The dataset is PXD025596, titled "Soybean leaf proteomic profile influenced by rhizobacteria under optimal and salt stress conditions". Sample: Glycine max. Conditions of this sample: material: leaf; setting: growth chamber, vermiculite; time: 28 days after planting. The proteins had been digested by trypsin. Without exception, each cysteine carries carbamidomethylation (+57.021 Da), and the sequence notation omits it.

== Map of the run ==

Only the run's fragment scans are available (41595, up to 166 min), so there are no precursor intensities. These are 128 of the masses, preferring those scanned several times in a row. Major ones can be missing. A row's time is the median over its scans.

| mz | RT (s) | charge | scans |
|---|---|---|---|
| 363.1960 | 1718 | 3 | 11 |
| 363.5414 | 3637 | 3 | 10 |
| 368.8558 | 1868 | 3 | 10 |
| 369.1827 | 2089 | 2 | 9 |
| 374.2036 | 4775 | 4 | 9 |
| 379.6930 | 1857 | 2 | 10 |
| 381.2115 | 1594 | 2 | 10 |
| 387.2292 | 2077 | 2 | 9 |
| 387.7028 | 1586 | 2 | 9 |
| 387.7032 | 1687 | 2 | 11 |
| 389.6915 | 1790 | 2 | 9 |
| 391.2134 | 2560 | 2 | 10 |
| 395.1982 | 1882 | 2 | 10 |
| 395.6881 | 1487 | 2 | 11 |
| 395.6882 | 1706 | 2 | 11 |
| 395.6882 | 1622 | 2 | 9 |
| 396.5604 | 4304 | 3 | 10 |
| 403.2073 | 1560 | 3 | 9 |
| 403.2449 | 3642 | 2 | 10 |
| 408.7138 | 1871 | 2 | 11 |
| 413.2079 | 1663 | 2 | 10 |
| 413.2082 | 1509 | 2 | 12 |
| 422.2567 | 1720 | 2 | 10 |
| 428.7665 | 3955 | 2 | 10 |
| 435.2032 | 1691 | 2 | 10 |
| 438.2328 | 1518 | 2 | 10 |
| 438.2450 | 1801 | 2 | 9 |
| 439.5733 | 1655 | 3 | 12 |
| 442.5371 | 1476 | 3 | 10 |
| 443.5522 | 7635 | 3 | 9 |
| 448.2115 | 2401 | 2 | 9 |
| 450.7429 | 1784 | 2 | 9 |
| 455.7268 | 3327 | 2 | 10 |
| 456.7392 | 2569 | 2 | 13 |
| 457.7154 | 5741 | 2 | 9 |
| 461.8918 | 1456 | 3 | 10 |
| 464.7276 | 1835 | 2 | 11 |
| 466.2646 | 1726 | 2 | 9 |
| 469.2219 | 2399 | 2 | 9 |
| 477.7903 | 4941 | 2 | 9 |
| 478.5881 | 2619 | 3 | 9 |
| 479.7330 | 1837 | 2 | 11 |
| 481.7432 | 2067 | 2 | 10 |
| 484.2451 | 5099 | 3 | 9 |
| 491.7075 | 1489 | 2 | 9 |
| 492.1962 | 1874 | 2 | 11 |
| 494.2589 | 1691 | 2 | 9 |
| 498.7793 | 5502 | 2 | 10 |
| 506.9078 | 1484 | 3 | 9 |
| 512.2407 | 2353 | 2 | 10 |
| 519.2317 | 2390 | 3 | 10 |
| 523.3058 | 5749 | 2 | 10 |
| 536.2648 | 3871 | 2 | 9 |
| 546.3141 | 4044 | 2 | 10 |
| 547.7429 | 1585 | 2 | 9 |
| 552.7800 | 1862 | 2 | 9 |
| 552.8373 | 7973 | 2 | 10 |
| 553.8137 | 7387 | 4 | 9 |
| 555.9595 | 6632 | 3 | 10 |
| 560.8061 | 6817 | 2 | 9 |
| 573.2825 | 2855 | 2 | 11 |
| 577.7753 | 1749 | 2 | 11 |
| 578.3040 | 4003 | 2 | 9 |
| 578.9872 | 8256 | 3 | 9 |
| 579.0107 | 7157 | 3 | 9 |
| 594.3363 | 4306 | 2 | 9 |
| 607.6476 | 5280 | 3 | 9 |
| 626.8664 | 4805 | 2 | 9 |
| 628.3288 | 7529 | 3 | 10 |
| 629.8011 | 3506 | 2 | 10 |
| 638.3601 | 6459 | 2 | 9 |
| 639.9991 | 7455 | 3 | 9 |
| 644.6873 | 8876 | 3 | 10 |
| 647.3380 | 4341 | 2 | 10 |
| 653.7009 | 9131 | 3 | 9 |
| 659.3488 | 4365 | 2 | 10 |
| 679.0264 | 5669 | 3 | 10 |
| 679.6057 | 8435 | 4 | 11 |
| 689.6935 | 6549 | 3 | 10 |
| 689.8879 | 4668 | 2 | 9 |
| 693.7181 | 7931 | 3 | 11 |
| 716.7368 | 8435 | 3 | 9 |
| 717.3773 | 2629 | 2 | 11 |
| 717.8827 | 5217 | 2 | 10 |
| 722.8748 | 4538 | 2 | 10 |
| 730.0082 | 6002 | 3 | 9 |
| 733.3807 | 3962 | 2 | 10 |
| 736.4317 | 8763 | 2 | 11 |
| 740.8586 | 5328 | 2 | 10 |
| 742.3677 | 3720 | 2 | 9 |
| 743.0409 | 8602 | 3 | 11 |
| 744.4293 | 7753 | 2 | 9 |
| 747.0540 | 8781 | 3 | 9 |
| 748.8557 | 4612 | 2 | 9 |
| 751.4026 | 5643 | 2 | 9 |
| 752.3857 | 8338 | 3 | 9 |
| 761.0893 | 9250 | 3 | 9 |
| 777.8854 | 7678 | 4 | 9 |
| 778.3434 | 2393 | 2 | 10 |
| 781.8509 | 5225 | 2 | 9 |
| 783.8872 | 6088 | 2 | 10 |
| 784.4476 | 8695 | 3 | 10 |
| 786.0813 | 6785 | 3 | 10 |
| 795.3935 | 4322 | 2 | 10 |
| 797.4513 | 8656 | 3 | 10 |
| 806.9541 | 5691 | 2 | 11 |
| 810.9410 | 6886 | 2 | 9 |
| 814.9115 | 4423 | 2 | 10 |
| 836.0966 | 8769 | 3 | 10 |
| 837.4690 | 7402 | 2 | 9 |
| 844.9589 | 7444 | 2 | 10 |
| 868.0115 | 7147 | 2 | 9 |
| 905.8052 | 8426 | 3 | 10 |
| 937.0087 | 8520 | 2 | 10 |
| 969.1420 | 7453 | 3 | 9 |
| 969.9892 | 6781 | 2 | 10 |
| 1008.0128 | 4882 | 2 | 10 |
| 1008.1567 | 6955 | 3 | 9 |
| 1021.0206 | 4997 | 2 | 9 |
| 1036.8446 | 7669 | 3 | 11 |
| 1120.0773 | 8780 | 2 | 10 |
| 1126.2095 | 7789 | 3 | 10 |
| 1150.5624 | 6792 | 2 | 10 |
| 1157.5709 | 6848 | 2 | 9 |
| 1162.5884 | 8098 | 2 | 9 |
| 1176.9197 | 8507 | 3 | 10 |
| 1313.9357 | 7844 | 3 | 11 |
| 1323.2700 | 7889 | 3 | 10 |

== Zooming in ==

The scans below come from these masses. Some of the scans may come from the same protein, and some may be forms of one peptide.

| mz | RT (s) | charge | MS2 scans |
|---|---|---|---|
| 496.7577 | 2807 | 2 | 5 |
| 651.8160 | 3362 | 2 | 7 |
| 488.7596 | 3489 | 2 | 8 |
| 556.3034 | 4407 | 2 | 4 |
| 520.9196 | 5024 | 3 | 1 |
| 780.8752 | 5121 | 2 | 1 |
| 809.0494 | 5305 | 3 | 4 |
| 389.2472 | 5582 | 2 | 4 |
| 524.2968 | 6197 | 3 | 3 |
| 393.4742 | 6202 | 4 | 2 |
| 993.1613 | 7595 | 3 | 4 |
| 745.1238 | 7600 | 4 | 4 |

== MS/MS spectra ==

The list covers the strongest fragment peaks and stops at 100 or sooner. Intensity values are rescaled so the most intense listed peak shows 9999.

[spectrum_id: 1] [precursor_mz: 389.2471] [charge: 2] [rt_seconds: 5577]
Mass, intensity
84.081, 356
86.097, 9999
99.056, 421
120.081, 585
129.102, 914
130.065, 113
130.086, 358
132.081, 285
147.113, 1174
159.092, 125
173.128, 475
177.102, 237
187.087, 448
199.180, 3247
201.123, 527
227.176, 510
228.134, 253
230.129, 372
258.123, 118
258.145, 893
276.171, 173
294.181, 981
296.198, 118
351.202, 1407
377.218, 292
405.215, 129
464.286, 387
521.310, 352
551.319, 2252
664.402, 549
Peak assignments: 147.113 y1; 294.181 y2; 351.202 y3; 464.286 y4; 551.319 y5; 664.402 y6; 227.176 b2; 129.102 y1-H2O; 130.086 y1-NH3; 276.171 y2-H2O; 296.198 b3-H2O; 199.180 a2; 173.128 LS-CO internal; 201.123 LS internal; 258.145 SLG internal; 405.215 SLGF internal; 84.081 imm(K-NH3); 86.097 imm(L/I); 120.081 imm(F)
Putative IDs:
#1 LLSLGFK | 0.99

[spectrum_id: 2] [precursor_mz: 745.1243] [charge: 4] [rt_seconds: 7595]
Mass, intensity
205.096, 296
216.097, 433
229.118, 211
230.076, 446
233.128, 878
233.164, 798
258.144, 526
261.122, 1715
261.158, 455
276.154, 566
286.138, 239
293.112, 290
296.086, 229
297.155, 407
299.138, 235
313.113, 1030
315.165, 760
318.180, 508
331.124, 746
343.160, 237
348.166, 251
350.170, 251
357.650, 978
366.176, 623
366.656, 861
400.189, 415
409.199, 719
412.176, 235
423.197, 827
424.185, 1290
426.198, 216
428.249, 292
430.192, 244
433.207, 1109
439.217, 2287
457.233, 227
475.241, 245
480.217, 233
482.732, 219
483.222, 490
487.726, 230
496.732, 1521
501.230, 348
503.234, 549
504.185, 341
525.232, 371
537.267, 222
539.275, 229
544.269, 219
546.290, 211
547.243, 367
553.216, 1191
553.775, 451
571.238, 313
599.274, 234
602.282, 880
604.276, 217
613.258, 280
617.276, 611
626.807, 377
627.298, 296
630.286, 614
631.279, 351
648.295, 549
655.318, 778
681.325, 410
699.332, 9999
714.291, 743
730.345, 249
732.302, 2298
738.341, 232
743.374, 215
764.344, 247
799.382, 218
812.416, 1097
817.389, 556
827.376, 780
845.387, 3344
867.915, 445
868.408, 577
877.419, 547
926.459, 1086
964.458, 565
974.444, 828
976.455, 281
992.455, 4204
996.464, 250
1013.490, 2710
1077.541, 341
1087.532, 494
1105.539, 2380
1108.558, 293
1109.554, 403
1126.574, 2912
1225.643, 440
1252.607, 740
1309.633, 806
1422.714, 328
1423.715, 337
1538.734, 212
Peak assignments: 276.154 y2; 439.217 y3; 602.282 y4; 699.332 y5; 350.170 y5++; 812.416 y6; 926.459 y7; 1013.490 y8; 1126.574 y9; 1225.643 y10; 229.118 b2; 366.176 b3; 503.234 b4; 617.276 b5; 732.302 b6; 366.656 b6++; 845.387 b7; 423.197 b7++; 992.455 b8; 496.732 b8++; 1105.539 b9; 1252.607 b10; 626.807 b10++; 1309.633 b11; 655.318 b11++; 1422.714 b12; 258.144 y2-H2O; 681.325 y5-H2O; 996.464 y8-NH3; 1108.558 y9-H2O; 1109.554 y9-NH3; 1423.715 y12-NH3; 1538.734 y13-NH3; 348.166 b3-H2O; 714.291 b6-H2O; 357.650 b6-H2O++; 827.376 b7-H2O; 974.444 b8-H2O; 487.726 b8-H2O++; 1087.532 b9-H2O; 544.269 b9-H2O++; 817.389 b14-H2O++; 867.915 b15-H2O++; 868.408 b15-NH3++; 475.241 a4; 964.458 a8; 1077.541 a9; 205.096 FG internal; 216.097 NT internal; 230.076 ND internal; 233.128 PY-CO internal; 233.164 IF-CO internal; 261.122 PY internal; 261.158 IF internal; 286.138 GID internal; 293.112 YE internal; 297.155 NTV-H2O internal; 313.113 DNT-H2O internal; 315.165 NTV internal; 318.180 IFG internal; 331.124 DNT internal; 343.160 NDI internal; 424.185 PYY internal; 428.249 NTVL internal; 430.192 DNTV internal; 433.207 FGID internal; 480.217 HNDI internal; 537.267 IPYY internal
Putative IDs:
#1 EVHHNDIFIFGIDNTVLSNIPYYEK | 0.99

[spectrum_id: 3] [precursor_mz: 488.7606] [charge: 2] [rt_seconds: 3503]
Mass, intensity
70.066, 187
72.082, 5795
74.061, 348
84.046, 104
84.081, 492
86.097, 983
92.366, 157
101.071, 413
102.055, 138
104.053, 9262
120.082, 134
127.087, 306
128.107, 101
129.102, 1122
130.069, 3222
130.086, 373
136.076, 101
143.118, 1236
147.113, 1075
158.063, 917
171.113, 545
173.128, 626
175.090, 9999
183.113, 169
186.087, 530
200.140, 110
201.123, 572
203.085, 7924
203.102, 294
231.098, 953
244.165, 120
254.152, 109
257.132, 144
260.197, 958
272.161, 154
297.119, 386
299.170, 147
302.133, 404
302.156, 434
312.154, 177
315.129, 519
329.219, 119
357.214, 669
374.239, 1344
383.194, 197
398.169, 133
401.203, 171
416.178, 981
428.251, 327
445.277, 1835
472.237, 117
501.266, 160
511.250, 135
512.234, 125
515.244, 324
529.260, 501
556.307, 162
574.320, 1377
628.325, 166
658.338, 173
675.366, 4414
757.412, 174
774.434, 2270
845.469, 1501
Peak assignments: 147.113 y1; 260.197 y2; 374.239 y3; 445.277 y4; 574.320 y5; 675.366 y6; 774.434 y7; 845.469 y8; 203.085 b2; 302.156 b3; 129.102 y1-H2O; 130.086 y1-NH3; 357.214 y3-NH3; 428.251 y4-NH3; 556.307 y5-H2O; 658.338 y6-NH3; 757.412 y7-NH3; 175.090 a2; 143.118 AV-CO internal; 171.113 AV internal; 173.128 VT-CO internal; 183.113 VT-H2O internal; 186.087 AN internal; 201.123 VT internal; 203.102 TE-CO internal; 231.098 TE internal; 254.152 AVT-H2O internal; 272.161 AVT internal; 297.119 EAN-H2O internal; 299.170 ANL internal; 302.133 TEA internal; 315.129 EAN internal; 401.203 AVTE internal; 416.178 TEAN internal; 72.082 imm(V); 74.061 imm(T); 84.046 imm(E-H2O); 84.081 imm(K-NH3); 86.097 imm(L/I); 102.055 imm(E); 104.053 imm(M)
Putative IDs:
#1 MAVTEANLK | 0.99

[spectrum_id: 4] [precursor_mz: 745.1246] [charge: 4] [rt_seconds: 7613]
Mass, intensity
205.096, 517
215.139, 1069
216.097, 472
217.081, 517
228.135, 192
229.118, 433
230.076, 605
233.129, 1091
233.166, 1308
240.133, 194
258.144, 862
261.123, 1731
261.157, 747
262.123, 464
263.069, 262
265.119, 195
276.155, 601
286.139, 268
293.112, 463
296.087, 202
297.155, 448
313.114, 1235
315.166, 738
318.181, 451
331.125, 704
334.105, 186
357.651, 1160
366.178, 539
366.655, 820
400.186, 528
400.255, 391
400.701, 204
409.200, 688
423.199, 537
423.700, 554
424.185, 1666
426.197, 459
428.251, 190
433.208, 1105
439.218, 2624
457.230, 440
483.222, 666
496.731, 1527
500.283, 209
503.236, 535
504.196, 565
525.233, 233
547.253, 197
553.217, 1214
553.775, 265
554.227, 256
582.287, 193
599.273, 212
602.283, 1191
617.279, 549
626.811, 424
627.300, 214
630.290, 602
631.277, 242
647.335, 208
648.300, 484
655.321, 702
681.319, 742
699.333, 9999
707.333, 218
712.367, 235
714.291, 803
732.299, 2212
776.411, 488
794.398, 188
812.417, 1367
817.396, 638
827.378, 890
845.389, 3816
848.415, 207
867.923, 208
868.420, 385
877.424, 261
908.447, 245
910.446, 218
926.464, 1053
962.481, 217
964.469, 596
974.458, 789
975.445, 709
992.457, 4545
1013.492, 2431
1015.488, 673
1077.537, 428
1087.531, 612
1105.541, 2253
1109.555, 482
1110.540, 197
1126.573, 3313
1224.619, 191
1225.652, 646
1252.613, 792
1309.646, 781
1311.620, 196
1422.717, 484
Same precursor as scan 2 and at about the same time. Recurring here: that scan's y3, y4, y5, y6, y7, y8, y9 and y10.
Peak assignments: 276.155 y2; 439.218 y3; 602.283 y4; 699.333 y5; 812.417 y6; 926.464 y7; 1013.492 y8; 1126.573 y9; 1225.652 y10; 229.118 b2; 366.178 b3; 503.236 b4; 617.279 b5; 732.299 b6; 366.655 b6++; 845.389 b7; 423.199 b7++; 992.457 b8; 496.731 b8++; 1105.541 b9; 1252.613 b10; 626.811 b10++; 1309.646 b11; 655.321 b11++; 1422.717 b12; 258.144 y2-H2O; 681.319 y5-H2O; 794.398 y6-H2O; 908.447 y7-H2O; 1109.555 y9-NH3; 712.367 y12-NH3++; 599.273 b5-H2O; 714.291 b6-H2O; 357.651 b6-H2O++; 827.378 b7-H2O; 974.458 b8-H2O; 975.445 b8-NH3; 1087.531 b9-H2O; 817.396 b14-H2O++; 867.923 b15-H2O++; 964.469 a8; 1224.619 a10; 205.096 FG internal; 216.097 NT internal; 228.135 NI internal; 230.076 ND internal; 233.129 PY-CO internal; 233.166 IF-CO internal; 261.123 PY internal; 261.157 IF internal; 265.119 YE-CO internal; 286.139 GID internal; 293.112 YE internal; 297.155 NTV-H2O internal; 313.114 DNT-H2O internal; 315.166 NTV internal; 318.181 IFG internal; 331.125 DNT internal; 424.185 PYY internal; 428.251 NTVL internal; 433.208 FGID internal; 504.196 HHND internal; 423.700 b7++ isotope; 868.420 b15-H2O++ isotope
Putative IDs:
#1 EVHHNDIFIFGIDNTVLSNIPYYEK | 0.99

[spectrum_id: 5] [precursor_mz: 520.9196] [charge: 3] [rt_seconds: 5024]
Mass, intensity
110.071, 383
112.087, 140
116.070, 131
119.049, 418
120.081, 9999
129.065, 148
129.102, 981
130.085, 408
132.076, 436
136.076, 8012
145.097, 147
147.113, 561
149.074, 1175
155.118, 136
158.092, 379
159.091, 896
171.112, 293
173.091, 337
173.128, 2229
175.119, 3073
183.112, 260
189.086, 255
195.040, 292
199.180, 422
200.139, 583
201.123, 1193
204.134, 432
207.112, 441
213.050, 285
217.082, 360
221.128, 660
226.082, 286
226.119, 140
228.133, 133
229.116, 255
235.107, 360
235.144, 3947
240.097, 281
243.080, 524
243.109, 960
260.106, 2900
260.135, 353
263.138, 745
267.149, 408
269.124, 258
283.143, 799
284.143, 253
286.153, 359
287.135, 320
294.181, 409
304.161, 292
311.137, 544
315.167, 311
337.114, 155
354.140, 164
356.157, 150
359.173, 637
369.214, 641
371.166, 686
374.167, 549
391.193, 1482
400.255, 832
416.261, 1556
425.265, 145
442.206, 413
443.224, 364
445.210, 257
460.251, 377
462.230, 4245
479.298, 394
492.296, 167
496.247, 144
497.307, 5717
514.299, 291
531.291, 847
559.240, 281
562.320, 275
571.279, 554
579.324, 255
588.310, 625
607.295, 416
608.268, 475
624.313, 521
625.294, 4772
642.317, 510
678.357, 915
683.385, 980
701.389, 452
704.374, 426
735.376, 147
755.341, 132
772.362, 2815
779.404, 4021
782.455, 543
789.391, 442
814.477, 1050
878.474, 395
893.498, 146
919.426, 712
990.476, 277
Peak assignments: 175.119 y1; 304.161 y2; 391.193 y3; 462.230 y4; 625.294 y5; 772.362 y6; 919.426 y7; 990.476 y8; 201.123 b2; 315.167 b3; 443.224 b4; 571.279 b5; 642.317 b6; 789.391 b7; 158.092 y1-NH3; 286.153 y2-H2O; 287.135 y2-NH3; 374.167 y3-NH3; 608.268 y5-NH3; 755.341 y6-NH3; 183.112 b2-H2O; 624.313 b6-H2O; 173.128 a2; 189.086 SE-CO internal; 207.112 YA-CO internal; 217.082 SE internal; 235.107 YA internal; 243.109 NQ internal; 283.143 FY-CO internal; 311.137 FY internal; 371.166 NQQ internal; 442.206 NQQA internal; 112.087 imm(R-NH3); 120.081 imm(F); 136.076 imm(Y)
Putative IDs:
#1 TVNQQAFFYASER | 0.99
Probably mixed in: YVTFDGLAR/2 at m/z 521.27, with 263.138 b2; 416.261 y4; 531.291 y5; 678.357 y6; 779.404 y7; 878.474 y8

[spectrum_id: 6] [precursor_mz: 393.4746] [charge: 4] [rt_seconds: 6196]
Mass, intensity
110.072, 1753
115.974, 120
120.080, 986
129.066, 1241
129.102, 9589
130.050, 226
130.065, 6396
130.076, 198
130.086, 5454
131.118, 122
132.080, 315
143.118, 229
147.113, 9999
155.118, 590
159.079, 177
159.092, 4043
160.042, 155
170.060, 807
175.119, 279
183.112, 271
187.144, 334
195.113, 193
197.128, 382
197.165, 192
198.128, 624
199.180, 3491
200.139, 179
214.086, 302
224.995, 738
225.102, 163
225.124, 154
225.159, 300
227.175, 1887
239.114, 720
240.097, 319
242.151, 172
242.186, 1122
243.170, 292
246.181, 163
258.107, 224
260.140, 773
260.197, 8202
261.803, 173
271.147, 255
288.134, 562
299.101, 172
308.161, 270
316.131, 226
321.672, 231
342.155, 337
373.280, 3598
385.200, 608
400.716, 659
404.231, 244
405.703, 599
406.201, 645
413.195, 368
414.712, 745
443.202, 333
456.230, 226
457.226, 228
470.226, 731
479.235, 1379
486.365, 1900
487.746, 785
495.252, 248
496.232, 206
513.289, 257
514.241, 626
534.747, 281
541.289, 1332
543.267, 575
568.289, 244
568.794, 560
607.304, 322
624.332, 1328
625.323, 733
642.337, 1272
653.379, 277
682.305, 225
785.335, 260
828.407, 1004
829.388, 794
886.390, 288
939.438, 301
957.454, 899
Peak assignments: 147.113 y1; 260.197 y2; 373.280 y3; 187.144 y3++; 486.365 y4; 200.139 b2; 404.231 b4; 541.289 b5; 271.147 b5++; 642.337 b6; 321.672 b6++; 828.407 b7; 414.712 b7++; 957.454 b8; 479.235 b8++; 543.267 b9++; 129.102 y1-H2O; 130.086 y1-NH3; 242.186 y2-H2O; 243.170 y2-NH3; 183.112 b2-NH3; 120.080 b3-H2O++; 405.703 b7-H2O++; 406.201 b7-NH3++; 470.226 b8-H2O++; 534.747 b9-NH3++; 513.289 a5; 129.066 AG internal; 199.180 LI-CO internal; 227.175 LI internal; 239.114 HT internal; 240.097 EQ-H2O internal; 242.151 QL internal; 258.107 EQ internal; 260.140 TW-CO internal; 288.134 TW internal; 316.131 WE internal; 342.155 GFH internal; 413.195 AGFH internal; 443.202 GFHT internal; 110.072 imm(H); 159.092 imm(W)
Putative IDs:
#1 KAGFHTWEQLILK | 0.99

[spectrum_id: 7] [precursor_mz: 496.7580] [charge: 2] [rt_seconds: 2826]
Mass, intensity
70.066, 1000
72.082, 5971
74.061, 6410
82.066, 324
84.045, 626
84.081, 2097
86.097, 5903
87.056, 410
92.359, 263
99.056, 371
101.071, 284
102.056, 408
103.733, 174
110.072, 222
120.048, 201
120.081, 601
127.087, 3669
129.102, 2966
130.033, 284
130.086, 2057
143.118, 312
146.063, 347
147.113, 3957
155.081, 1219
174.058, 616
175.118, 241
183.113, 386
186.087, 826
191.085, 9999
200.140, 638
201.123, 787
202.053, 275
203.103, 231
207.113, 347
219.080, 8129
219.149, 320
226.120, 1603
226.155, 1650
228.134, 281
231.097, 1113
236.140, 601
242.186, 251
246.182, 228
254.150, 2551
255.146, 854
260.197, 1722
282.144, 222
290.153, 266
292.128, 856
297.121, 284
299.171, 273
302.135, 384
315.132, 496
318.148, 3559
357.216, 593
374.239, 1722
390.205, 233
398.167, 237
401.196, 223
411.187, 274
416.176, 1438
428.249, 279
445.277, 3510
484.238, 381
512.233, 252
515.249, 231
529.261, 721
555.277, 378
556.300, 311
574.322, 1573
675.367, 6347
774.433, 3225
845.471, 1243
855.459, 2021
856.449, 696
Relative to scan 3, this peptide measures about 15.99 Da heavier. Shared peaks include that scan's y1, y2, y3, y4, y5, y6, y7 and y8. Moved by the same mass: that scan's b2 to 219.080, b3 to 318.148.
Peak assignments: 147.113 y1; 260.197 y2; 374.239 y3; 445.277 y4; 574.322 y5; 675.367 y6; 774.433 y7; 845.471 y8; 219.080 b2; 318.148 b3; 129.102 y1-H2O; 130.086 y1-NH3; 242.186 y2-H2O; 357.216 y3-NH3; 428.249 y4-NH3; 155.081 b2-CH4SO; 254.150 b3-CH4SO; 484.238 b5-CH4SO; 555.277 b6-CH4SO; 120.048 a1; 191.085 a2; 290.153 a3; 183.113 VT-H2O internal; 186.087 AN internal; 200.140 NL-CO internal; 201.123 VT internal; 203.103 TE-CO internal; 228.134 NL internal; 231.097 TE internal; 297.121 EAN-H2O internal; 299.171 ANL internal; 302.135 TEA internal; 315.132 EAN internal; 416.176 TEAN internal; 72.082 imm(V); 74.061 imm(T); 84.045 imm(E-H2O); 84.081 imm(K-NH3); 86.097 imm(L/I); 87.056 imm(N); 102.056 imm(E)
Putative IDs:
#1 M(ox)AVTEANLK | 0.99

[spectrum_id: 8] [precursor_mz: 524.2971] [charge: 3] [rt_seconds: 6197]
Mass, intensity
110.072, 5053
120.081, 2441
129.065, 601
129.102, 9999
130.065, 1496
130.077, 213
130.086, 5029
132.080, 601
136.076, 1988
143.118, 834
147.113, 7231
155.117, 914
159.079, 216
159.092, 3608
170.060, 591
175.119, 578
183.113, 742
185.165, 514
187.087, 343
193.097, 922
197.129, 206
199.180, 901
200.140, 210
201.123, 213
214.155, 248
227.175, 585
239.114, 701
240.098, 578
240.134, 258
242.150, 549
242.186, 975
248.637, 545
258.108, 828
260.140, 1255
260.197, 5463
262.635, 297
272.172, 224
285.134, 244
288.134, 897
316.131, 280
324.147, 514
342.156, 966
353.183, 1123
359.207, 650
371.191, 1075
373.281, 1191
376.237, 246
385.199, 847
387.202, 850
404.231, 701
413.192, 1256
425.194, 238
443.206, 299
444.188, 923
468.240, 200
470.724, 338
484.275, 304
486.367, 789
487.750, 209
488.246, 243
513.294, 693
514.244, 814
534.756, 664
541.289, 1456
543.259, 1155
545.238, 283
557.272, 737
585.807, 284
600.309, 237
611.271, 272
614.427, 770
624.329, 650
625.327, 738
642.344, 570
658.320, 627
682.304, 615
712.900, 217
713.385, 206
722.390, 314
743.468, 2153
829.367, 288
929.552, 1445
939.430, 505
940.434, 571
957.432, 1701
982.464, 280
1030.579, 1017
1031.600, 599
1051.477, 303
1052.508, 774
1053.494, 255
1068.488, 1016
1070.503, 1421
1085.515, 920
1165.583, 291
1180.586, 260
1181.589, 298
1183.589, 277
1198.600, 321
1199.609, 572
The same neutral mass as scan 6, at another charge and at about the same time. Recurring here: scan 6's b4, b5, b6, b9++, y1, y2, y3 and y4.
Peak assignments: 147.113 y1; 260.197 y2; 373.281 y3; 486.367 y4; 614.427 y5; 743.468 y6; 929.552 y7; 1030.579 y8; 200.140 b2; 404.231 b4; 541.289 b5; 642.344 b6; 1085.515 b9; 543.259 b9++; 1198.600 b10; 712.900 b12++; 129.102 y1-H2O; 130.086 y1-NH3; 242.186 y2-H2O; 713.385 y12-NH3++; 183.113 b2-NH3; 240.134 b3-NH3; 120.081 b3-H2O++; 387.202 b4-NH3; 262.635 b5-NH3++; 624.329 b6-H2O; 940.434 b8-NH3; 470.724 b8-NH3++; 1068.488 b9-NH3; 534.756 b9-NH3++; 1180.586 b10-H2O; 1181.589 b10-NH3; 376.237 a4; 513.294 a5; 129.065 AG internal; 199.180 LI-CO internal; 214.155 QL-CO internal; 227.175 LI internal; 239.114 HT internal; 240.098 EQ-H2O internal; 242.150 QL internal; 258.108 EQ internal; 260.140 TW-CO internal; 285.134 FH internal; 288.134 TW internal; 316.131 WE internal; 342.156 GFH internal; 353.183 EQL-H2O internal; 371.191 EQL internal; 413.192 AGFH internal; 425.194 HTW internal; 443.206 GFHT internal; 444.188 WEQ internal; 484.275 EQLI internal; 545.238 TWEQ internal; 557.272 WEQL internal; 110.072 imm(H); 159.092 imm(W)
Putative IDs:
#1 KAGFHTWEQLILK | 0.99

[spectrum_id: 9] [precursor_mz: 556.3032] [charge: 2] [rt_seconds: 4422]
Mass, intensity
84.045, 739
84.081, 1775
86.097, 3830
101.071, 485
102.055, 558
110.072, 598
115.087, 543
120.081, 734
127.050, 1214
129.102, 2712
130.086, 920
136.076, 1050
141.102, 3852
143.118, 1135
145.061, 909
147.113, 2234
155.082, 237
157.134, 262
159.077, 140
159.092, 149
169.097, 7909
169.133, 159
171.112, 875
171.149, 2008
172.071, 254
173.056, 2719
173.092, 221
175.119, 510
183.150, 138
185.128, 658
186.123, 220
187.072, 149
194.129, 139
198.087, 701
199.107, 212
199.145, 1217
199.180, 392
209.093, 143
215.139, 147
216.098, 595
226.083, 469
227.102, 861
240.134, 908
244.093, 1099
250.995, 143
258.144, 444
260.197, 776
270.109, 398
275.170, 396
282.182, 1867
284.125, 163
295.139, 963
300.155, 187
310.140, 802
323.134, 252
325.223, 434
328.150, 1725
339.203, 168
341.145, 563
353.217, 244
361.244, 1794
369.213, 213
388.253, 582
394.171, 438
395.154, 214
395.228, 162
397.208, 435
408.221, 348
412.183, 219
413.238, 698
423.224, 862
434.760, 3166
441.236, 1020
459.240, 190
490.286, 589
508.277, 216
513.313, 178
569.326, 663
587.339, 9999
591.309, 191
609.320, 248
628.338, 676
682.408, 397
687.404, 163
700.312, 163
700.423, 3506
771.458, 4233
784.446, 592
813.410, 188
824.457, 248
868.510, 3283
Peak assignments: 147.113 y1; 260.197 y2; 361.244 y3; 490.286 y4; 587.339 y5; 700.423 y6; 771.458 y7; 868.510 y8; 434.760 y8++; 173.056 b2; 244.093 b3; 341.145 b4; 412.183 b5; 129.102 y1-H2O; 130.086 y1-NH3; 569.326 y5-H2O; 682.408 y6-H2O; 226.083 b3-H2O; 323.134 b4-H2O; 394.171 b5-H2O; 145.061 a2; 216.098 a3; 141.102 AP-CO internal; 157.134 AL-CO internal; 159.077 DA-CO internal; 169.097 AP internal; 185.128 AL internal; 187.072 DA internal; 199.107 PE-CO internal; 209.093 PE-H2O internal; 215.139 TL internal; 227.102 PE internal; 240.134 APA internal; 282.182 PAL internal; 284.125 DAP internal; 310.140 PET-H2O internal; 328.150 PET internal; 353.217 APAL internal; 441.236 LPET internal; 508.277 PALPE internal; 609.320 PALPET internal; 84.045 imm(E-H2O); 84.081 imm(K-NH3); 86.097 imm(L/I); 102.055 imm(E)
Putative IDs:
#1 GDAPALPETLK | 0.99

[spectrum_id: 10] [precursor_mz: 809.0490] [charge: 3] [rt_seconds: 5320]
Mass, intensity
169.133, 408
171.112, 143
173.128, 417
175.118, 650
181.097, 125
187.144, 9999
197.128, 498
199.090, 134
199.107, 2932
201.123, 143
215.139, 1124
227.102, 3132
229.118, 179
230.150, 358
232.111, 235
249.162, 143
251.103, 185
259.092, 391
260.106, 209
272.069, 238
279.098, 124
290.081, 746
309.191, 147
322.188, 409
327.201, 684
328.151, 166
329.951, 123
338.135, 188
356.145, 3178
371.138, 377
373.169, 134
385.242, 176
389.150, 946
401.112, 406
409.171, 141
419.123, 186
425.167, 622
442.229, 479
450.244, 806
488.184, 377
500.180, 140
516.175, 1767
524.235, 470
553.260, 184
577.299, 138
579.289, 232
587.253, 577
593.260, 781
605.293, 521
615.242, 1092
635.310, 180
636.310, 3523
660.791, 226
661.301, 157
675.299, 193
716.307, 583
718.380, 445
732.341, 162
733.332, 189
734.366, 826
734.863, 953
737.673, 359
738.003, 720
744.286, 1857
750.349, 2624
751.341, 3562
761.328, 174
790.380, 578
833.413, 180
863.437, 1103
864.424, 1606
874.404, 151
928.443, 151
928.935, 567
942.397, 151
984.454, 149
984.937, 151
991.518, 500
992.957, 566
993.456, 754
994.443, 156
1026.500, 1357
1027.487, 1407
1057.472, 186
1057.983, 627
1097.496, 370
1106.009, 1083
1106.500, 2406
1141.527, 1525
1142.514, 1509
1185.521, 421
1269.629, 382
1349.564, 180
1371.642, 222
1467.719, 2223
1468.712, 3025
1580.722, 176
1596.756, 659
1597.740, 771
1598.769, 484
Peak assignments: 175.118 y1; 322.188 y2; 450.244 y3; 579.289 y4; 636.310 y5; 750.349 y6; 863.437 y7; 1026.500 y8; 1141.527 y9; 1269.629 y10; 635.310 y10++; 1467.719 y12; 734.366 y12++; 1596.756 y13; 928.443 y15++; 992.957 y16++; 1057.472 y17++; 1106.009 y18++; 737.673 y18+++; 215.139 b2; 732.341 y6-H2O; 733.332 y6-NH3; 790.380 y13-NH3++; 984.454 y16-NH3++; 1097.496 y18-NH3++; 197.128 b2-H2O; 187.144 a2; 309.191 PTK-H2O internal; 327.201 PTK internal; 328.151 EPT internal; 338.135 PEE-H2O internal; 356.145 PEE internal; 371.138 ECV-H2O internal; 389.150 ECV internal; 401.112 EEC-H2O internal; 419.123 EEC internal; 442.229 PTKD internal; 516.175 PEEC internal; 605.293 PTKDY internal; 615.242 PEECV internal; 718.380 PTKDYI internal; 744.286 PEECVE internal; 734.863 y12++ isotope; 738.003 y18+++ isotope; 993.456 y16++ isotope; 1468.712 y12 isotope
Putative IDs:
#1 TIPEECVEPTKDYINGEQFR | 0.99

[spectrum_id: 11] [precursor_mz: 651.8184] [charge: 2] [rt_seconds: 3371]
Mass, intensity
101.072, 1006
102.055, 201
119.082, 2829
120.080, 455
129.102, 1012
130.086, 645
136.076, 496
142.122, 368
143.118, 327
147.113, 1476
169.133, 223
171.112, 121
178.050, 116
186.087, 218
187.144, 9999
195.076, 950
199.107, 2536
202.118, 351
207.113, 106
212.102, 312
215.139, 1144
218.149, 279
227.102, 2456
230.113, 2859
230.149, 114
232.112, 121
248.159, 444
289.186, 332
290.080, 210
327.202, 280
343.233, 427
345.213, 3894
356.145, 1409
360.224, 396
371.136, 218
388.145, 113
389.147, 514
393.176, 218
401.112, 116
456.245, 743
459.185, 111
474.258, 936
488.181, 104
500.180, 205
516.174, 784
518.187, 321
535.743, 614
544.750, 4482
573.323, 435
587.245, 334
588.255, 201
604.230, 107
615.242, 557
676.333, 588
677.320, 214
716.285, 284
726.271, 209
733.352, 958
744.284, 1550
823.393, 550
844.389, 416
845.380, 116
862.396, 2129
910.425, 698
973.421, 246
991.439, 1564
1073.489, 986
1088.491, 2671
Against scan 10, this peptide measures about 1122.50 Da lighter. The peaks in common include that scan's b2. Shifted by that mass, divided by the ion's charge: that scan's y12 to 345.213 (y3 here), y13 to 474.258 (y4 here), y18++ to 544.750 (y9++ here).
Peak assignments: 147.113 y1; 248.159 y2; 345.213 y3; 474.258 y4; 573.323 y5; 733.352 y6; 862.396 y7; 991.439 y8; 1088.491 y9; 544.750 y9++; 215.139 b2; 129.102 y1-H2O; 130.086 y1-NH3; 230.149 y2-H2O; 327.202 y3-H2O; 456.245 y4-H2O; 844.389 y7-H2O; 973.421 y8-H2O; 535.743 y9-H2O++; 187.144 a2; 171.112 PT-CO internal; 199.107 PT internal; 227.102 PE internal; 290.080 EC internal; 356.145 PEE internal; 371.136 ECV-H2O internal; 389.147 ECV internal; 516.174 PEEC internal; 518.187 EECV internal; 615.242 PEECV internal; 744.284 PEECVE internal; 102.055 imm(E)
Putative IDs:
#1 TIPEECVEPTK | 0.99
Probably mixed in: TQYSFSDNAAAK/2 at m/z 651.80, with 218.149 y2; 230.113 b2; 289.186 y3; 360.224 y4; 393.176 b3; 823.393 y8; 910.425 y9; 1073.489 y10

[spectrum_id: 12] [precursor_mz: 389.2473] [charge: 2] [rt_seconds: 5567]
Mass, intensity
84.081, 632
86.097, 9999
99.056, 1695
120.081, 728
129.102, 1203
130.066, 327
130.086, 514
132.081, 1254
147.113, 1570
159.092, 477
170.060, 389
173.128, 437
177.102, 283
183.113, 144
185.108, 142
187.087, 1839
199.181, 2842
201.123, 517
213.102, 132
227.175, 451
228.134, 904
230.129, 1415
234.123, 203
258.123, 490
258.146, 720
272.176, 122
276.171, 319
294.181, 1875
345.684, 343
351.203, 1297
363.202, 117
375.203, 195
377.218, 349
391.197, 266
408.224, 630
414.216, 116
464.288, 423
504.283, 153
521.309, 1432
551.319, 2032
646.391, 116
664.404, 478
Same precursor as scan 1 and at about the same time. Shared peaks include that scan's b2, y1, y2, y3, y4, y5 and y6.
Peak assignments: 147.113 y1; 294.181 y2; 351.203 y3; 464.288 y4; 551.319 y5; 664.404 y6; 227.175 b2; 129.102 y1-H2O; 130.086 y1-NH3; 276.171 y2-H2O; 646.391 y6-H2O; 199.181 a2; 173.128 LS-CO internal; 183.113 LS-H2O internal; 201.123 LS internal; 258.146 SLG internal; 84.081 imm(K-NH3); 86.097 imm(L/I); 120.081 imm(F)
Putative IDs:
#1 LLSLGFK | 0.99

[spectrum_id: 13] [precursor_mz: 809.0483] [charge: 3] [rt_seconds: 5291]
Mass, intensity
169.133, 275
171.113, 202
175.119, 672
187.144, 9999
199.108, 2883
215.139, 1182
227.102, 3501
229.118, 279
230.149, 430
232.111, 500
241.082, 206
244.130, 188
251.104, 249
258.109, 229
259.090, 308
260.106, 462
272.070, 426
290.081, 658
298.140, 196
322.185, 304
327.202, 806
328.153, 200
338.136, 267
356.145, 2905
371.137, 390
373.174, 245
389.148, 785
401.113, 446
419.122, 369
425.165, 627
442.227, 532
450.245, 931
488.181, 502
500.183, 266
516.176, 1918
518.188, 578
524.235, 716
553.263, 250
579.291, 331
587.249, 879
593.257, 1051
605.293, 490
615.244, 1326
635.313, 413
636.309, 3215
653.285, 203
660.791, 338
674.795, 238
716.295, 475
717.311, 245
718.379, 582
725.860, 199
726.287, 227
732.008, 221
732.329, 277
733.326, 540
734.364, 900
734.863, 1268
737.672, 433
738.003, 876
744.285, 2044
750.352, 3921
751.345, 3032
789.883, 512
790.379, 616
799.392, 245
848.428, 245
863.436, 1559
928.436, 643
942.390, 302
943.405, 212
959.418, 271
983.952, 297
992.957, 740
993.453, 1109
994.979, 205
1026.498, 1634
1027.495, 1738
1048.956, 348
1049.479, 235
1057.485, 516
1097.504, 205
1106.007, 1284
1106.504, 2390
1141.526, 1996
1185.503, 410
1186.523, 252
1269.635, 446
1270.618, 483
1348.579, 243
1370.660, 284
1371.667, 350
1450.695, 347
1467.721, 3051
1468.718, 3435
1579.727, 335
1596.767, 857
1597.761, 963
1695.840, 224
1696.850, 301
The same precursor as scan 10 and at about the same time. Shared peaks include scan 10's y12, y12++, y13, y15++, y16++, y17++, y18++ and y18+++.
Peak assignments: 175.119 y1; 322.185 y2; 450.245 y3; 579.291 y4; 636.309 y5; 750.352 y6; 863.436 y7; 1026.498 y8; 1141.526 y9; 635.313 y10++; 1370.660 y11; 1467.721 y12; 734.364 y12++; 1596.767 y13; 1695.840 y14; 848.428 y14++; 928.436 y15++; 992.957 y16++; 1057.485 y17++; 1106.007 y18++; 737.672 y18+++; 215.139 b2; 733.326 y6-NH3; 1450.695 y12-NH3; 1579.727 y13-NH3; 789.883 y13-H2O++; 790.379 y13-NH3++; 983.952 y16-H2O++; 1048.956 y17-NH3++; 187.144 a2; 171.113 PT-CO internal; 199.108 PT internal; 227.102 PE internal; 229.118 VE internal; 230.149 TK internal; 232.111 CV-CO internal; 241.082 EE-H2O internal; 244.130 KD internal; 258.109 EQ internal; 259.090 EE internal; 260.106 CV internal; 272.070 EC-H2O internal; 290.081 EC internal; 327.202 PTK internal; 328.153 EPT internal; 338.136 PEE-H2O internal; 356.145 PEE internal; 371.137 ECV-H2O internal; 389.148 ECV internal; 401.113 EEC-H2O internal; 419.122 EEC internal; 442.227 PTKD internal; 516.176 PEEC internal; 518.188 EECV internal; 605.293 PTKDY internal; 615.244 PEECV internal; 718.379 PTKDYI internal; 744.285 PEECVE internal; 734.863 y12++ isotope; 738.003 y18+++ isotope; 993.453 y16++ isotope; 1027.495 y8 isotope; 1106.504 y18++ isotope; 1371.667 y11 isotope; 1468.718 y12 isotope; 1597.761 y13 isotope; 1696.850 y14 isotope
Putative IDs:
#1 TIPEECVEPTKDYINGEQFR | 0.99

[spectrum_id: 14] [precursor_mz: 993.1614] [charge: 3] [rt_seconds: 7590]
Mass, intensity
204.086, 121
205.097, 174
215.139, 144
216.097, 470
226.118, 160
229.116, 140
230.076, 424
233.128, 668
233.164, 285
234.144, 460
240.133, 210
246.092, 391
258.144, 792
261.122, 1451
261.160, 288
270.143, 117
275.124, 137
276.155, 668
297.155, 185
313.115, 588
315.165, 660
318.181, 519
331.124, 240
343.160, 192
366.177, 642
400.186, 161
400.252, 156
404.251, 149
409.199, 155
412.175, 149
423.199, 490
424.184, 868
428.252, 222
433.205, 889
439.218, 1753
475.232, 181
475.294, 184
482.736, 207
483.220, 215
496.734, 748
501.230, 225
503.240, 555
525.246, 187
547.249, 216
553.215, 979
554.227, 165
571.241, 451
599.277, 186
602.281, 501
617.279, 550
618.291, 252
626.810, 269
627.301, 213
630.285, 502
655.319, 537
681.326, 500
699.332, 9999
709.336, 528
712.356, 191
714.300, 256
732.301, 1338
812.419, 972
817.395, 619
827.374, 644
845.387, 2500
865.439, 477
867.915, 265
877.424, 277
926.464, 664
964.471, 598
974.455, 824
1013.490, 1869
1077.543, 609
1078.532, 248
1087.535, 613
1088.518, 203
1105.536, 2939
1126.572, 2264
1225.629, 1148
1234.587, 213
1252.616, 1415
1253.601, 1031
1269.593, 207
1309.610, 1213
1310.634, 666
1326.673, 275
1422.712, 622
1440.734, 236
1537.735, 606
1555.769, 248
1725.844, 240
The same neutral mass as scan 2, at another charge and at about the same time. The peaks in common include that scan's y3, y4, y5, y6, y7, y8, y9 and y10.
Peak assignments: 276.155 y2; 439.218 y3; 602.281 y4; 699.332 y5; 812.419 y6; 926.464 y7; 1013.490 y8; 1126.572 y9; 1225.629 y10; 1326.673 y11; 1440.734 y12; 1555.769 y13; 1725.844 y15; 229.116 b2; 366.177 b3; 503.240 b4; 617.279 b5; 732.301 b6; 845.387 b7; 423.199 b7++; 496.734 b8++; 1105.536 b9; 1252.616 b10; 626.810 b10++; 1309.610 b11; 655.319 b11++; 1422.712 b12; 1537.735 b13; 258.144 y2-H2O; 681.326 y5-H2O; 712.356 y12-NH3++; 599.277 b5-H2O; 714.300 b6-H2O; 827.374 b7-H2O; 974.455 b8-H2O; 1087.535 b9-H2O; 1088.518 b9-NH3; 1234.587 b10-H2O; 618.291 b10-NH3++; 817.395 b14-H2O++; 867.915 b15-H2O++; 1077.543 a9; 205.097 FG internal; 216.097 NT internal; 230.076 ND internal; 233.128 PY-CO internal; 233.164 IF-CO internal; 261.122 PY internal; 261.160 IF internal; 275.124 HH internal; 297.155 NTV-H2O internal; 313.115 DNT-H2O internal; 315.165 NTV internal; 318.181 IFG internal; 331.124 DNT internal; 343.160 NDI internal; 424.184 PYY internal; 428.252 NTVL internal; 433.205 FGID internal
Putative IDs:
#1 EVHHNDIFIFGIDNTVLSNIPYYEK | 0.99

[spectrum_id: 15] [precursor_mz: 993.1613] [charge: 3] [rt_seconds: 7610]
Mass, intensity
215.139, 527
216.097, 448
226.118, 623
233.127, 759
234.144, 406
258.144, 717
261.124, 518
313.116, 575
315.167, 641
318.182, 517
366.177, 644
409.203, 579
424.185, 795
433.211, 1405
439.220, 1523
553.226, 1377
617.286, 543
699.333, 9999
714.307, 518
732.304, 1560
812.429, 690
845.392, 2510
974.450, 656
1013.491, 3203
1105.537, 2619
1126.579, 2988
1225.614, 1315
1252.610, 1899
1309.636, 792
Same precursor as scan 14 and at about the same time. The peaks in common include scan 14's b9, b10, b11, y3, y5, y6, y8 and y9.
Peak assignments: 439.220 y3; 699.333 y5; 812.429 y6; 1013.491 y8; 1126.579 y9; 366.177 b3; 617.286 b5; 732.304 b6; 845.392 b7; 1105.537 b9; 1252.610 b10; 1309.636 b11; 258.144 y2-H2O; 714.307 b6-H2O; 974.450 b8-H2O; 216.097 NT internal; 233.127 PY-CO internal; 261.124 PY internal; 315.167 NTV internal; 318.182 IFG internal; 424.185 PYY internal; 433.211 FGID internal; 553.226 PYYE internal
Putative IDs:
#1 EVHHNDIFIFGIDNTVLSNIPYYEK | 0.99

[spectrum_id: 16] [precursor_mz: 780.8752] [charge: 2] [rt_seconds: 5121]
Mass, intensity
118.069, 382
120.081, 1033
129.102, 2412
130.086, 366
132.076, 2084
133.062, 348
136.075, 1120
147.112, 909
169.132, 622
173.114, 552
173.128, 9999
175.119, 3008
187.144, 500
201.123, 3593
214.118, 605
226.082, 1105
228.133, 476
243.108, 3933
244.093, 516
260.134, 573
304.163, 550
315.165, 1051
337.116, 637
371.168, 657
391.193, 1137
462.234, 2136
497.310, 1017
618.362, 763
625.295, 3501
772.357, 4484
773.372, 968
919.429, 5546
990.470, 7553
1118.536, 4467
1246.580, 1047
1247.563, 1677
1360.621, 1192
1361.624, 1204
The same neutral mass as scan 5, in a different charge state, but 2 min later. Shared peaks include that scan's y1, y2, y3, y4, y5, y6, y7 and y8.
Peak assignments: 175.119 y1; 304.163 y2; 391.193 y3; 462.234 y4; 625.295 y5; 772.357 y6; 919.429 y7; 990.470 y8; 1118.536 y9; 1246.580 y10; 1360.621 y11; 201.123 b2; 315.165 b3; 173.128 a2; 214.118 VN internal; 243.108 NQ internal; 371.168 NQQ internal; 120.081 imm(F); 136.075 imm(Y); 1361.624 y11 isotope
Putative IDs:
#1 TVNQQAFFYASER | 0.99

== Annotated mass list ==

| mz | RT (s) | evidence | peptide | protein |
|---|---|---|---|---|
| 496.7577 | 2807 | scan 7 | M(ox)AVTEANLK | VSPB |
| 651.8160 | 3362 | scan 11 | TIPEECVEPTK | VSPB |
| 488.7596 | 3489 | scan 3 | MAVTEANLK | VSPB |
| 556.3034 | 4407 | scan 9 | GDAPALPETLK | VSPB |
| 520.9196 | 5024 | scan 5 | TVNQQAFFYASER | VSPB |
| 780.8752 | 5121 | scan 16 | TVNQQAFFYASER | VSPB |
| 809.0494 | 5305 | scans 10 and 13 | TIPEECVEPTKDYINGEQFR | VSPB |
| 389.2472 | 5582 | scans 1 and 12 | LLSLGFK | VSPB |
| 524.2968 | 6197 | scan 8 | KAGFHTWEQLILK | VSPB |
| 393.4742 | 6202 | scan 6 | KAGFHTWEQLILK | VSPB |
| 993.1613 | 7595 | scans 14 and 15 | EVHHNDIFIFGIDNTVLSNIPYYEK | VSPB |
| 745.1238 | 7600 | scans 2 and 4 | EVHHNDIFIFGIDNTVLSNIPYYEK | VSPB |

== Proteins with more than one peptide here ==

- Scans 1, 2, 3, 4, 5, 6, 7, 8, 9, 10, 11, 12, 13, 14, 15 and 16: 8 peptides of Stem 31 kDa glycoprotein (VSPB, P10743). These scans cover residues 60-79, 84-121, 141-151, 156-162 and 174-195 of its 254 residues.